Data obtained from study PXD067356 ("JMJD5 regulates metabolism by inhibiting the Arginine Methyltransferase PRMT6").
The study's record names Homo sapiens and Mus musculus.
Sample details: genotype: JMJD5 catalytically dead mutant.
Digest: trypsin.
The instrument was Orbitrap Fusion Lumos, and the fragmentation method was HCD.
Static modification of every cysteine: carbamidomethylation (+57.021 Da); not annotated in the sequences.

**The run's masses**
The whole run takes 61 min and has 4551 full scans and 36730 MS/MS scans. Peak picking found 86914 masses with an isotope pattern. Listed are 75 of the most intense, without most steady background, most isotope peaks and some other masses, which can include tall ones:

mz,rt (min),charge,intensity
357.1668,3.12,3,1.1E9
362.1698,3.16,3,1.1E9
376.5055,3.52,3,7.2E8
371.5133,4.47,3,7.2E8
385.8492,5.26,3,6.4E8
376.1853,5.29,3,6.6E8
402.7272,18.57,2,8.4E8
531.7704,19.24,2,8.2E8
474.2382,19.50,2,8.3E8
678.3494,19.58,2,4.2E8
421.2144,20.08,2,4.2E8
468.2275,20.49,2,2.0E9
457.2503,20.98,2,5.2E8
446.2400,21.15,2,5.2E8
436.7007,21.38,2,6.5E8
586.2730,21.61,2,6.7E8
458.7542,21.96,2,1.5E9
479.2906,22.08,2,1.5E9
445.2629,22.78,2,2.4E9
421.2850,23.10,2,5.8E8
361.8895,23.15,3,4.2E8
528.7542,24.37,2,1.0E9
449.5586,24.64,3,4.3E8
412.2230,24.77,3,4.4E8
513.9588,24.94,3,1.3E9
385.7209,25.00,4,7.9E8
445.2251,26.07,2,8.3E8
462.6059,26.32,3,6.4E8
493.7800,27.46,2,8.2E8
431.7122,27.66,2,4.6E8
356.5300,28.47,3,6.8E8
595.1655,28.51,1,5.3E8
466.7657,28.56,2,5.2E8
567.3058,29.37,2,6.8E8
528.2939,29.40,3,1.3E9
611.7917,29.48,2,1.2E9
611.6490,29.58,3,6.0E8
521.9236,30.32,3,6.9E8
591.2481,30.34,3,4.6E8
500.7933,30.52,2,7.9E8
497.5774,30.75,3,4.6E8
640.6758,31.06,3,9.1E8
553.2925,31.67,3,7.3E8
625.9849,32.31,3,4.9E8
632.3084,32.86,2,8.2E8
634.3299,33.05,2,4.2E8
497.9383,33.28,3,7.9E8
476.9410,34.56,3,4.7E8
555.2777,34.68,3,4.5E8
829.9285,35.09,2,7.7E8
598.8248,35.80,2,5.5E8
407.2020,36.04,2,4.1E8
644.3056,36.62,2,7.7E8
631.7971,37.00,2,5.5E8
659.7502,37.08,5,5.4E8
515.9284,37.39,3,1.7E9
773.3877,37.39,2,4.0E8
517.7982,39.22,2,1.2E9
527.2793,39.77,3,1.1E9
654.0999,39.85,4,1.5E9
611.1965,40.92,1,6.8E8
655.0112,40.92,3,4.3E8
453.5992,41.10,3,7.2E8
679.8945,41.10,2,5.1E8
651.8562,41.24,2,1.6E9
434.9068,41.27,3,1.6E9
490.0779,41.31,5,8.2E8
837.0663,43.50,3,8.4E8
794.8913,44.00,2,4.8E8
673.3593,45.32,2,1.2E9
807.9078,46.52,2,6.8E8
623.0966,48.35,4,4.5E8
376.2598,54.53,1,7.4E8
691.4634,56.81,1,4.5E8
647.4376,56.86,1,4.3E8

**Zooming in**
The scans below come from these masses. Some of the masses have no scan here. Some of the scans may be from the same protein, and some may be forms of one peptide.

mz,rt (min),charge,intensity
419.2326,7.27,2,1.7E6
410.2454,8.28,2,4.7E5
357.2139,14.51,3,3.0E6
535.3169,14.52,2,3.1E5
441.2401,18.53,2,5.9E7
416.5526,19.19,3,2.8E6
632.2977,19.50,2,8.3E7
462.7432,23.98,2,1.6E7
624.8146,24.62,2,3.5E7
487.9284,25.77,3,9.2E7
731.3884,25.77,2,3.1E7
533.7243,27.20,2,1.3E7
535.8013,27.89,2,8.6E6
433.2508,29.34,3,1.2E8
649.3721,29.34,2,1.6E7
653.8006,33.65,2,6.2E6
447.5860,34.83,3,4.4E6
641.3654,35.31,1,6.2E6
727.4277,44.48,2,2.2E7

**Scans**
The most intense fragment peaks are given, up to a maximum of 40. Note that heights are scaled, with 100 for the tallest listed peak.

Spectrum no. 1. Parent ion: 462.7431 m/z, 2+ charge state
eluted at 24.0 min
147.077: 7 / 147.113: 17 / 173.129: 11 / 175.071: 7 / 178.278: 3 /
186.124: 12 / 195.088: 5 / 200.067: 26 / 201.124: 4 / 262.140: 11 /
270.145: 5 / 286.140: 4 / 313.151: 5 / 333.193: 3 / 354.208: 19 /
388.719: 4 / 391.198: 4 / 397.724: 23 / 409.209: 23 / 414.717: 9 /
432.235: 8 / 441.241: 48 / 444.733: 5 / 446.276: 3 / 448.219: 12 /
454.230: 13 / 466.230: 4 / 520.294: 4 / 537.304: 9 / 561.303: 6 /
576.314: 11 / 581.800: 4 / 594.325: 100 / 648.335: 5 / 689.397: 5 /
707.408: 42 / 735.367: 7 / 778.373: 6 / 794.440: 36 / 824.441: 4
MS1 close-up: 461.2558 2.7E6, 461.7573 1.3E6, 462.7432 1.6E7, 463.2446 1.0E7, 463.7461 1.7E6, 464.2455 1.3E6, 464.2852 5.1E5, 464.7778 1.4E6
Peptide candidates:
1. (carb)-SSLGKFDK | fairly confident, 90%
Assignments: [(147.113, "y1"), (173.129, "int. SL-CO"), (186.124, "int. GK"), (200.067, "b2-H2O"), (201.124, "int. SL"), (262.140, "y2"), (313.151, "b3-H2O"), (333.193, "int. GKF"), (354.208, "y6++"), (388.719, "y7-H2O++"), (391.198, "y3-H2O"), (397.724, "y7++"), (409.209, "y3"), (446.276, "int. LGKF"), (448.219, "int. GKFD"), (454.230, "p-NH3++"), (537.304, "y4"), (576.314, "y5-H2O"), (594.325, "y5"), (689.397, "y6-H2O"), (707.408, "y6"), (778.373, "b7"), (794.440, "y7")]

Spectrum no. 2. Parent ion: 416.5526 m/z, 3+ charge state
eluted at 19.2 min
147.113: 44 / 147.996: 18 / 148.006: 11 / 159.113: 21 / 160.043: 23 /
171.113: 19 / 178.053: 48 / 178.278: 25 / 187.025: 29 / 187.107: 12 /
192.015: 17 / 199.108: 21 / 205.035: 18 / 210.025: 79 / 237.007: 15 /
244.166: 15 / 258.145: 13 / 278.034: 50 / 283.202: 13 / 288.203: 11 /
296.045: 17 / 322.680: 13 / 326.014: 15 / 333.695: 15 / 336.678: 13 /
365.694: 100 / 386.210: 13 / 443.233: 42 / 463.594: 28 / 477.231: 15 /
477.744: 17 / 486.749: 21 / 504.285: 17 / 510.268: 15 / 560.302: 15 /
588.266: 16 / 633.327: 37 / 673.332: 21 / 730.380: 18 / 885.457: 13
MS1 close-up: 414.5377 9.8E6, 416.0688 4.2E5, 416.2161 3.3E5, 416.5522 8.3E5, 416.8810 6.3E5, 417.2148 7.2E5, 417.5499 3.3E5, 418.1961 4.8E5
Peptide candidates:
1. QE(-h2o)RLYVNSEK | tentative, 55%
2. something unlisted | tentative, 45%
Assignments: [(147.113, "y1"), (258.145, "y2-H2O"), (336.678, "b5++"), (386.210, "b6++"), (443.233, "b7++"), (477.231, "y4"), (477.744, "b8-H2O++"), (486.749, "b8++"), (885.457, "b7")]

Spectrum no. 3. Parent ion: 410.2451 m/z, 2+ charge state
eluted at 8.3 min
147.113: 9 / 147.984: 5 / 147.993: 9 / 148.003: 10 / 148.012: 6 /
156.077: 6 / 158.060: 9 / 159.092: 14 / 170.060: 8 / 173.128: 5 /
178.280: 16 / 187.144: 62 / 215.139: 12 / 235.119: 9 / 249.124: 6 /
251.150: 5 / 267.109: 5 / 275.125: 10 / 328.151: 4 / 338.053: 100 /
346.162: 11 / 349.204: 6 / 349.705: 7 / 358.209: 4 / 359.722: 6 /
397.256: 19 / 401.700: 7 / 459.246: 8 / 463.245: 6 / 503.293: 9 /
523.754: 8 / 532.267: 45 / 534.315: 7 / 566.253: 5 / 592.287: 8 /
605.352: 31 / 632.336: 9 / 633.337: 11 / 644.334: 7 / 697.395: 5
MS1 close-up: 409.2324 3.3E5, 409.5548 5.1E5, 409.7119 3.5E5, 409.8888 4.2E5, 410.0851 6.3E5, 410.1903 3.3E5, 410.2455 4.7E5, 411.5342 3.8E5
Peptide candidates:
1. TLAHHLK | confident, 98%
Assignments: [(147.113, "y1"), (187.144, "a2"), (215.139, "b2"), (346.162, "int. AHH"), (359.722, "y6++"), (397.256, "y3"), (459.246, "int. LAHH"), (534.315, "y4"), (605.352, "y5")]

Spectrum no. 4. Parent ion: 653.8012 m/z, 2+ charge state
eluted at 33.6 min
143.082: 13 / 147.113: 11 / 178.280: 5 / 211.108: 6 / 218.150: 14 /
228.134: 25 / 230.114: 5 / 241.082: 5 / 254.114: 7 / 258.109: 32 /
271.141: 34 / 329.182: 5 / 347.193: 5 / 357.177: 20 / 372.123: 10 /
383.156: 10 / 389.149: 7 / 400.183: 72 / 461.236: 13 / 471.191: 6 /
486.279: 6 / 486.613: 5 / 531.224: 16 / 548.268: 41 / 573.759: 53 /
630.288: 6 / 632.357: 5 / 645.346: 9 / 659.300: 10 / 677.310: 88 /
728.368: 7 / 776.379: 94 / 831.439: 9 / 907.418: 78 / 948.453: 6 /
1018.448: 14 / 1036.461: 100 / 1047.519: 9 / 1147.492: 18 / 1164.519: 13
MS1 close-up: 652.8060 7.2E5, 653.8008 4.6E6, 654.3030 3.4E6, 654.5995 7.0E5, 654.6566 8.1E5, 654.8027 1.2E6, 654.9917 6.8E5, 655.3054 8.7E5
Peptide candidates:
1. (carb)-VQEMVESNEAK | fairly confident, 90%
Assignments: [(143.082, "b1"), (147.113, "y1"), (218.150, "y2"), (230.114, "int. QE-CO"), (254.114, "b2-NH3"), (258.109, "int. QE"), (271.141, "b2"), (329.182, "y3-H2O"), (347.193, "y3"), (383.156, "b3-NH3"), (389.149, "int. QEM"), (400.183, "b3"), (461.236, "y4"), (531.224, "b4"), (548.268, "y5"), (573.759, "y10-H2O++"), (630.288, "b5"), (659.300, "y6-H2O"), (677.310, "y6"), (776.379, "y7"), (907.418, "y8"), (1018.448, "y9-H2O"), (1036.461, "y9"), (1147.492, "y10-NH3"), (1164.519, "y10")]

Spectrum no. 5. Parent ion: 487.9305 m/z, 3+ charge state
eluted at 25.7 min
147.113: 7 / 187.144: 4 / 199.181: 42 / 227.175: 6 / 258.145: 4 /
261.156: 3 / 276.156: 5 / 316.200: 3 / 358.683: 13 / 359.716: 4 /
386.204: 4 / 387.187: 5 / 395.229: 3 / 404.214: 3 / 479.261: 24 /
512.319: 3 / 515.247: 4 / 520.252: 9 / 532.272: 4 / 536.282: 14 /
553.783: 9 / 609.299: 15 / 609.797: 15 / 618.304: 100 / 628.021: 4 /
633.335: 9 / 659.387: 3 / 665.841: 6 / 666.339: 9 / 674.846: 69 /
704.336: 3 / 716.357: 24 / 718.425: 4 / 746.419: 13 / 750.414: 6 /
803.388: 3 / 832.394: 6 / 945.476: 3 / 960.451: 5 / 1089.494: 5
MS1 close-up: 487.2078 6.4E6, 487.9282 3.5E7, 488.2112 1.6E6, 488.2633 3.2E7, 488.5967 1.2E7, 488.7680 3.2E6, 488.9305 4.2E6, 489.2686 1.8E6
Peptide candidates:
1. LIERFSPSQQEK | confident, 99%
Assignments: [(147.113, "y1"), (199.181, "a2"), (227.175, "b2"), (258.145, "y2-H2O"), (276.156, "y2"), (358.683, "y6++"), (386.204, "y3-H2O"), (387.187, "y3-NH3"), (404.214, "y3"), (512.319, "b4"), (515.247, "y4-NH3"), (520.252, "int. ERFS"), (532.272, "y4"), (553.783, "y9++"), (609.299, "y10-H2O++"), (609.797, "y10-H2O++ 13C"), (618.304, "y10++"), (659.387, "b5"), (665.841, "y11-H2O++"), (666.339, "y11-NH3++"), (674.846, "y11++"), (716.357, "y6"), (718.425, "a6"), (746.419, "b6"), (803.388, "y7")]

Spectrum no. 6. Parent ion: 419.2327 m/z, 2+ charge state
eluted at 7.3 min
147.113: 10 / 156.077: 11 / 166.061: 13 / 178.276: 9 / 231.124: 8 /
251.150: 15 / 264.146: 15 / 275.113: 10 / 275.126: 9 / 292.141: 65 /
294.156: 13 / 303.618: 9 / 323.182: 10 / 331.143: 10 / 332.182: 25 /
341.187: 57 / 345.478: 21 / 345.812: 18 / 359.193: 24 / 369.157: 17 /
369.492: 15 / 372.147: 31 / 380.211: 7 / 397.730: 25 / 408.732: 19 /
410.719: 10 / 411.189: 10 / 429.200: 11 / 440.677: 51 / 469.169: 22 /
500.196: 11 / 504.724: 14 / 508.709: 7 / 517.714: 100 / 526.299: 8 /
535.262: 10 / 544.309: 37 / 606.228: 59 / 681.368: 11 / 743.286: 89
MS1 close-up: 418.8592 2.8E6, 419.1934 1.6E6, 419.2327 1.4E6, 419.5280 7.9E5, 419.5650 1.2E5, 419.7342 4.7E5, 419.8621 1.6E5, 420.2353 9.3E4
Peptide candidates:
1. (carb)-LHGKPDK | leaning, 80%
2. something unlisted | doubtful, 20%
Assignments: [(147.113, "y1"), (264.146, "y5-NH3++"), (294.156, "b2"), (323.182, "a3"), (332.182, "y6-H2O++"), (341.187, "y6++"), (359.193, "y3"), (410.719, "p-NH3++"), (526.299, "y5-H2O"), (544.309, "y5"), (681.368, "y6")]

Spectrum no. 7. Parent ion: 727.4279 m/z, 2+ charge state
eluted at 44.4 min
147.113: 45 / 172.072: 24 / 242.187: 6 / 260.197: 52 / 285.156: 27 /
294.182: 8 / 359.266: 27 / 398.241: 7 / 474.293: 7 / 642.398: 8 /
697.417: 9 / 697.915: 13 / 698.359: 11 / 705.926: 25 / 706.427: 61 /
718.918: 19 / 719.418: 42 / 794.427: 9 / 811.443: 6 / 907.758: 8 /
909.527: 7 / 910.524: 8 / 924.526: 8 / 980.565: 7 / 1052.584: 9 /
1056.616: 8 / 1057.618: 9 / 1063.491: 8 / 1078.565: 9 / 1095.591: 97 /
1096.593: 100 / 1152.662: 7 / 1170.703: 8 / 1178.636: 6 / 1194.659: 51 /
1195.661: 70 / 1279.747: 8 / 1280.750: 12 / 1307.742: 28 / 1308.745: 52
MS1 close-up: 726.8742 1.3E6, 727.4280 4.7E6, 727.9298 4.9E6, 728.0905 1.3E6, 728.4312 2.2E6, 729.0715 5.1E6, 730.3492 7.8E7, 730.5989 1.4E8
Peptide candidates:
1. (carb)-QLIQRLNADVLK | fairly confident, 90%
Assignments: [(147.113, "y1"), (172.072, "b1"), (242.187, "y2-H2O"), (260.197, "y2"), (285.156, "b2"), (359.266, "y3"), (398.241, "b3"), (474.293, "y4"), (718.918, "p-NH3++"), (909.527, "b7"), (980.565, "b8"), (1056.616, "y9"), (1057.618, "y9 13C"), (1078.565, "b9-NH3"), (1095.591, "b9"), (1096.593, "b9 13C"), (1194.659, "b10"), (1195.661, "b10 13C"), (1279.747, "a11"), (1280.750, "a11 13C"), (1307.742, "b11")]

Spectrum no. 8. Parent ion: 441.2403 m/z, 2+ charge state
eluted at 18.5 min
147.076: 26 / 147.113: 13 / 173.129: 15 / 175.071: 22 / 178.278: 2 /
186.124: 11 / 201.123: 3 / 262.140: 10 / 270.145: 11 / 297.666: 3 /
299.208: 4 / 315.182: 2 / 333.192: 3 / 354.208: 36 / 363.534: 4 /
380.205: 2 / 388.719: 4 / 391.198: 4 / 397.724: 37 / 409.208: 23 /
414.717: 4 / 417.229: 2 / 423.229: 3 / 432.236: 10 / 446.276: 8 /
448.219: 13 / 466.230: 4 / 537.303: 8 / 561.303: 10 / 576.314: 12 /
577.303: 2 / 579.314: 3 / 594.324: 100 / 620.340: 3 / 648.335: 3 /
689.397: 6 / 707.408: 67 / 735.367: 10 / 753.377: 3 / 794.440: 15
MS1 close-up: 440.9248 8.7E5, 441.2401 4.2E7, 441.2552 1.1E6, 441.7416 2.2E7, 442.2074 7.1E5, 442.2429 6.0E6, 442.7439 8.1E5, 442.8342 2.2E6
Relative to scan 1, the neutral mass is about 43.01 Da lighter. The peaks in common include scan 1's y2, y3, y4, y5, y6, y6++, y7 and y7++. Shifted by that mass: that scan's b7 to 735.367.
Peptide candidates:
1. SSLGKFDK | confident, 99%
Assignments: [(147.076, "a2"), (147.113, "y1"), (173.129, "int. SL-CO"), (175.071, "b2"), (186.124, "int. GK"), (201.123, "int. SL"), (262.140, "y2"), (270.145, "b3-H2O"), (297.666, "y5++"), (299.208, "int. LGK"), (333.192, "int. GKF"), (354.208, "y6++"), (388.719, "y7-H2O++"), (391.198, "y3-H2O"), (397.724, "y7++"), (409.208, "y3"), (432.236, "p-H2O++"), (446.276, "int. LGKF"), (448.219, "int. GKFD"), (537.303, "y4"), (576.314, "y5-H2O"), (577.303, "y5-NH3"), (594.324, "y5"), (620.340, "b6"), (689.397, "y6-H2O"), (707.408, "y6"), (735.367, "b7"), (794.440, "y7")]

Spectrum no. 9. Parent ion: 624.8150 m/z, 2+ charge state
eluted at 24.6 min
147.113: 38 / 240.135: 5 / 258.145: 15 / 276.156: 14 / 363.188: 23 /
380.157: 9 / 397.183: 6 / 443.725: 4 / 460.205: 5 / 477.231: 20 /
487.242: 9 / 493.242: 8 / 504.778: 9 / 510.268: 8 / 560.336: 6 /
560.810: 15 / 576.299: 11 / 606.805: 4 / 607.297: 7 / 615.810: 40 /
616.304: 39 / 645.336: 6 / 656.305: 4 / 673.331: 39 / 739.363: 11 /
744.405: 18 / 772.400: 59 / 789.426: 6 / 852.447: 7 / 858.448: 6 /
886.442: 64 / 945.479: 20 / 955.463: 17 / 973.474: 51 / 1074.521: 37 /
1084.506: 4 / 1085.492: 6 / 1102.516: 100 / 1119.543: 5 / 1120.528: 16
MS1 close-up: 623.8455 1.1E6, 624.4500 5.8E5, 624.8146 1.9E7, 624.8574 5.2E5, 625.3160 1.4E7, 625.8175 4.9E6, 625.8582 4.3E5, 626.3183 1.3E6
Peptide candidates:
1. (pyro)-QERLYVNSEK | confident, 99%
Assignments: [(147.113, "y1"), (258.145, "y2-H2O"), (276.156, "y2"), (363.188, "y3"), (380.157, "b3-NH3"), (397.183, "b3"), (443.725, "b7++"), (460.205, "y4-NH3"), (477.231, "y4"), (487.242, "b8++"), (493.242, "b4-NH3"), (504.778, "y8++"), (510.268, "b4"), (576.299, "y5"), (615.810, "p-H2O++"), (616.304, "p-NH3++"), (645.336, "a5"), (656.305, "b5-NH3"), (673.331, "b5"), (739.363, "y6"), (744.405, "a6"), (772.400, "b6"), (852.447, "y7"), (858.448, "a7"), (886.442, "b7"), (945.479, "a8"), (955.463, "b8-H2O"), (973.474, "b8"), (1074.521, "a9"), (1084.506, "b9-H2O"), (1085.492, "b9-NH3"), (1102.516, "b9")]

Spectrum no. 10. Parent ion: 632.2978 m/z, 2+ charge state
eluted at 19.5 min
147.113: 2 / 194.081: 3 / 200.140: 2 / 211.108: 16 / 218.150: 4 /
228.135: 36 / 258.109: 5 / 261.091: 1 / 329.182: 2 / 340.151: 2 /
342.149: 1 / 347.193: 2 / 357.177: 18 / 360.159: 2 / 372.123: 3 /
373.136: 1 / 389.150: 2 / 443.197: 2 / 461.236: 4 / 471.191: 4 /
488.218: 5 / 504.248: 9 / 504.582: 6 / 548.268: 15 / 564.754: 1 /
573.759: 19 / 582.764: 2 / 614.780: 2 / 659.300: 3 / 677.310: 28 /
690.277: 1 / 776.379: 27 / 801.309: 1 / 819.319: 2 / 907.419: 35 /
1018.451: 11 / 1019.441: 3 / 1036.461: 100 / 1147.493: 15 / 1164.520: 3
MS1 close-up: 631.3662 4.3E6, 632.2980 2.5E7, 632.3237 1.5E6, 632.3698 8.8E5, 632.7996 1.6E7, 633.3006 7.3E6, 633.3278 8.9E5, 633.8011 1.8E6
Relative to scan 4, the neutral mass is about 43.01 Da lighter. Shared peaks include that scan's y3, y4, y5, y6, y7, y8, y9 and y10. Moved by the same mass: that scan's b2 to 228.135, b3 to 357.177, b4 to 488.218.
Peptide candidates:
1. VQEMVESNEAK | confident, 99%
Assignments: [(147.113, "y1"), (200.140, "a2"), (211.108, "b2-NH3"), (218.150, "y2"), (228.135, "b2"), (258.109, "int. QE"), (261.091, "int. EM"), (329.182, "a3"), (340.151, "b3-NH3"), (342.149, "int. EMV-H2O"), (347.193, "y3"), (357.177, "b3"), (360.159, "int. EMV"), (389.150, "int. QEM"), (461.236, "y4"), (471.191, "b4-NH3"), (488.218, "b4"), (548.268, "y5"), (573.759, "y10-H2O++"), (582.764, "y10++"), (659.300, "y6-H2O"), (677.310, "y6"), (776.379, "y7"), (907.419, "y8"), (1018.451, "y9-H2O"), (1019.441, "y9-NH3"), (1036.461, "y9"), (1147.493, "y10-NH3"), (1164.520, "y10")]

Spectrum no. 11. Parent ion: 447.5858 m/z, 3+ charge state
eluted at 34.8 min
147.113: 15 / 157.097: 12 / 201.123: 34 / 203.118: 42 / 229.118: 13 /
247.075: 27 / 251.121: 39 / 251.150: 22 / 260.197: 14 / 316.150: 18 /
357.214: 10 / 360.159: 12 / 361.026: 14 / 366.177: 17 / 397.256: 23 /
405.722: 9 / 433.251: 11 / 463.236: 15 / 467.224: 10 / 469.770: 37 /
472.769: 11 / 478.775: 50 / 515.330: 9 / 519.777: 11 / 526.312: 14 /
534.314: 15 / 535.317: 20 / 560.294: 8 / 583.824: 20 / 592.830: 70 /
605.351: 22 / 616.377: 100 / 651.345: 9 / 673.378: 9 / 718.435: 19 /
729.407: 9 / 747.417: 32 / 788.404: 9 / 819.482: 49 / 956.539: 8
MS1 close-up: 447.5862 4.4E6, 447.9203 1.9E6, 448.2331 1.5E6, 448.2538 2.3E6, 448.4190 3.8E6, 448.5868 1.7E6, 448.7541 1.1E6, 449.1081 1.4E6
Relative to scan 3, the neutral mass is about 521.26 Da heavier. Shared peaks include that scan's y1, y3, y4 and y5.
Peptide candidates:
1. (carb)-LDIHTLAHHLK | fairly confident, 85%
2. something unlisted | doubtful, 15%
Assignments: [(147.113, "y1"), (157.097, "b1"), (201.123, "int. DI-CO"), (229.118, "int. DI"), (251.150, "int. IH"), (260.197, "y2"), (357.214, "a3"), (366.177, "int. DIH"), (397.256, "y3"), (467.224, "int. DIHT"), (469.770, "y8-H2O++"), (478.775, "y8++"), (526.312, "y9-H2O++"), (534.314, "y4"), (535.317, "y9++"), (583.824, "y10-H2O++"), (592.830, "y10++"), (605.351, "y5"), (718.435, "y6"), (819.482, "y7"), (956.539, "y8")]

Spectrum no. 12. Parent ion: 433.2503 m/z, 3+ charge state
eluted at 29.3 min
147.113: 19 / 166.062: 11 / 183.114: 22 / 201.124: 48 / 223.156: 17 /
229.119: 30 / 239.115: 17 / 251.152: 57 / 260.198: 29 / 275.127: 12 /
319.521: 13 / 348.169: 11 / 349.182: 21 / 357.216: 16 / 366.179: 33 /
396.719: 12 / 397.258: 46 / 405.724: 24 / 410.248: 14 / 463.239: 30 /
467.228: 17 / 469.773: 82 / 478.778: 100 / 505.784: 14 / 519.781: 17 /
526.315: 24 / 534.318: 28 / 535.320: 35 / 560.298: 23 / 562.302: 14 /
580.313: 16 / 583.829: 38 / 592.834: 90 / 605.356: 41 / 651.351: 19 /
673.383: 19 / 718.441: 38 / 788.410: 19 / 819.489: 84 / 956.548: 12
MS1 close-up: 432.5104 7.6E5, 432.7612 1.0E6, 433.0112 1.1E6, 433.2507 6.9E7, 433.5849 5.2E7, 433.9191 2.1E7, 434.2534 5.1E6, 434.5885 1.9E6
Against scan 11, the neutral mass is about 43.01 Da lighter. The peaks in common include scan 11's y4, y5, y6, y7, y8, y8++, y9++ and y10++.
Peptide candidates:
1. LDIHTLAHHLK | confident, 99%
Assignments: [(147.113, "y1"), (201.124, "a2"), (223.156, "int. IH-CO"), (229.119, "b2"), (239.115, "int. HT"), (251.152, "int. IH"), (260.198, "y2"), (275.127, "int. HH"), (319.521, "y8+++"), (357.216, "y9+++"), (366.179, "int. DIH"), (397.258, "y3"), (410.248, "y7++"), (467.228, "int. DIHT"), (469.773, "y8-H2O++"), (478.778, "y8++"), (519.781, "b9++"), (526.315, "y9-H2O++"), (534.318, "y4"), (535.320, "y9++"), (562.302, "b5-H2O"), (580.313, "b5"), (583.829, "y10-H2O++"), (592.834, "y10++"), (605.356, "y5"), (718.441, "y6"), (819.489, "y7"), (956.548, "y8")]

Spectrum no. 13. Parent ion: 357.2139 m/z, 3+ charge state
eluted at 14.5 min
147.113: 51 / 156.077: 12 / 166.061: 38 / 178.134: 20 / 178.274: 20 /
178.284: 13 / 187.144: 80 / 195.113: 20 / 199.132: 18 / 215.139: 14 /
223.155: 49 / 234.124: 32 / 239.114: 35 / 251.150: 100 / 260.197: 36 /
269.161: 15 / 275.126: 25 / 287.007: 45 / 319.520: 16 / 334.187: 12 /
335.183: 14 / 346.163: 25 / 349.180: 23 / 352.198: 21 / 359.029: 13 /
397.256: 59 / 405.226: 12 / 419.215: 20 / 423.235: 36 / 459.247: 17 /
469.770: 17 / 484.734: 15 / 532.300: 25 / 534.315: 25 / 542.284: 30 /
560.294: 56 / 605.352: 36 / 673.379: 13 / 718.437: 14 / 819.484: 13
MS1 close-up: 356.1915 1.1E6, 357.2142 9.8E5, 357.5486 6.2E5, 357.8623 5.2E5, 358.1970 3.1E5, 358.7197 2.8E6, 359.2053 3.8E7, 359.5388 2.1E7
Relative to scan 12, the neutral mass is about 228.11 Da lighter. Shared peaks include that scan's y1, y2, y3, y4, y5, y6, y7 and y8+++. Moved by the same mass: scan 12's b5 to 352.198 (b3 here).
Peptide candidates:
1. IHTLAHHLK | confident, 99%
Assignments: [(147.113, "y1"), (187.144, "int. TL-CO"), (199.132, "y3++"), (215.139, "int. TL"), (223.155, "a2"), (239.114, "int. HT"), (251.150, "b2"), (260.197, "y2"), (275.126, "int. HH"), (319.520, "y8+++"), (334.187, "b3-H2O"), (346.163, "int. AHH"), (352.198, "b3"), (397.256, "y3"), (423.235, "int. HTLA"), (459.247, "int. LAHH"), (469.770, "y8-H2O++"), (534.315, "y4"), (605.352, "y5"), (673.379, "b6"), (718.437, "y6"), (819.484, "y7")]

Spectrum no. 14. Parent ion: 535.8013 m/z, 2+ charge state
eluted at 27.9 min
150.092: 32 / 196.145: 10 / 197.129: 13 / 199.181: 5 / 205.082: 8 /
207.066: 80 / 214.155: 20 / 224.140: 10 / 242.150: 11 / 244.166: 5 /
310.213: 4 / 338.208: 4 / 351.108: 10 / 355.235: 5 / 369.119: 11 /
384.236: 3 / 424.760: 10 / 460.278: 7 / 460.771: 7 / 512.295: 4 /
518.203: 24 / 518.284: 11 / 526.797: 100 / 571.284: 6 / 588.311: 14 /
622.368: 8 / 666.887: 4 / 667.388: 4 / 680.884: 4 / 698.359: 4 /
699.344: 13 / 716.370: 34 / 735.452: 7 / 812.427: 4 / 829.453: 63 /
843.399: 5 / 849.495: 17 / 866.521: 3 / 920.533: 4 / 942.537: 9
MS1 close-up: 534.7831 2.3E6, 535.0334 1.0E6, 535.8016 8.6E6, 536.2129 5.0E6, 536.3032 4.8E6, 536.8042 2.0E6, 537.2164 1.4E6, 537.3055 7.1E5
Peptide candidates:
1. QLIQRLNAD | confident, 99%
Assignments: [(205.082, "y2"), (214.155, "a2"), (224.140, "b2-H2O"), (242.150, "b2"), (338.208, "b3-NH3"), (355.235, "b3"), (384.236, "int. RLN"), (424.760, "b7-H2O++"), (460.278, "b8-H2O++"), (460.771, "b8-NH3++"), (512.295, "int. QRLN"), (526.797, "p-H2O++"), (571.284, "y5-NH3"), (588.311, "y5"), (622.368, "b5-NH3"), (698.359, "y6-H2O"), (699.344, "y6-NH3"), (716.370, "y6"), (735.452, "b6-NH3"), (812.427, "y7-NH3"), (829.453, "y7"), (849.495, "b7-NH3"), (866.521, "b7"), (920.533, "b8-NH3"), (942.537, "y8")]

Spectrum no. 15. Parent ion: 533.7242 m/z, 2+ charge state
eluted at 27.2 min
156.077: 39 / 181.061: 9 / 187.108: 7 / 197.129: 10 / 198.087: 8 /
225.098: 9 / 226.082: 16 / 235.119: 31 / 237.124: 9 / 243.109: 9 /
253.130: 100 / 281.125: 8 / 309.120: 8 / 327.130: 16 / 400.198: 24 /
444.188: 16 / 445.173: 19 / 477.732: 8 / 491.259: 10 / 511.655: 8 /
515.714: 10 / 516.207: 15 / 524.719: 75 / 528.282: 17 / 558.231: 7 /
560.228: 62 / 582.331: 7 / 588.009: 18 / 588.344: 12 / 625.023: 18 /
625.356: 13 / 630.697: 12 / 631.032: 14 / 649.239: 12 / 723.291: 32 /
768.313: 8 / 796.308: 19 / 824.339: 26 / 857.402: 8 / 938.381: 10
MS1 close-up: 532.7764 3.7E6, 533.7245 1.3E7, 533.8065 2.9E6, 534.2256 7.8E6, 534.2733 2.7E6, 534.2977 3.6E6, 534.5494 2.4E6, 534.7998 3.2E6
Peptide candidates:
1. QNTYCFPH | confident, 99%
Assignments: [(156.077, "y1"), (225.098, "b2-H2O"), (226.082, "b2-NH3"), (235.119, "y2-H2O"), (243.109, "b2"), (253.130, "y2"), (327.130, "b3-NH3"), (400.198, "y3"), (524.719, "p-H2O++"), (560.228, "y4"), (649.239, "b5-H2O"), (723.291, "y5"), (796.308, "b6-H2O"), (824.339, "y6"), (938.381, "y7")]

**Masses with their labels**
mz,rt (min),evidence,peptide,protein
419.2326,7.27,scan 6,(carb)-LHGKPDK (uncertain),"GAPVD1, if the peptide is right"
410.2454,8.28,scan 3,TLAHHLK,GAPVD1
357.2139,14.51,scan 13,IHTLAHHLK,GAPVD1
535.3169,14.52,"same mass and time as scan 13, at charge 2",IHTLAHHLK,GAPVD1
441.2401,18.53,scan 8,SSLGKFDK,GAPVD1
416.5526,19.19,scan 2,QE(-h2o)RLYVNSEK (uncertain),"GAPVD1, if the peptide is right"
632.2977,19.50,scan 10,VQEMVESNEAK,GAPVD1
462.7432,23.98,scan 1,(carb)-SSLGKFDK,GAPVD1
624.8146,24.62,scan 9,(pyro)-QERLYVNSEK,GAPVD1
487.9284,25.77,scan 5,LIERFSPSQQEK,GAPVD1
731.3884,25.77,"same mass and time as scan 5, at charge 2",LIERFSPSQQEK,GAPVD1
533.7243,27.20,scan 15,QNTYCFPH,GAPVD1
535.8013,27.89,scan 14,QLIQRLNAD,GAPVD1
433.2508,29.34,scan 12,LDIHTLAHHLK,GAPVD1
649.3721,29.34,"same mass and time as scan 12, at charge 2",LDIHTLAHHLK,GAPVD1
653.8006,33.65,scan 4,(carb)-VQEMVESNEAK,GAPVD1
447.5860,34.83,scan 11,(carb)-LDIHTLAHHLK,GAPVD1
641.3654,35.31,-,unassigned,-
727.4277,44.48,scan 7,(carb)-QLIQRLNADVLK,GAPVD1

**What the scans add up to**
- Scans 1, 3, 4, 5, 7, 8, 9, 10, 11, 12, 13, 14 and 15: 10 peptides of GTPase-activating protein and VPS9 domain-containing protein 1 (GAPVD1, Q14C86). These scans cover residues 4-36, 222-233, 247-257, 271-278 and 365-372 of its 1478 residues. Scans 2 and 6 may belong here too.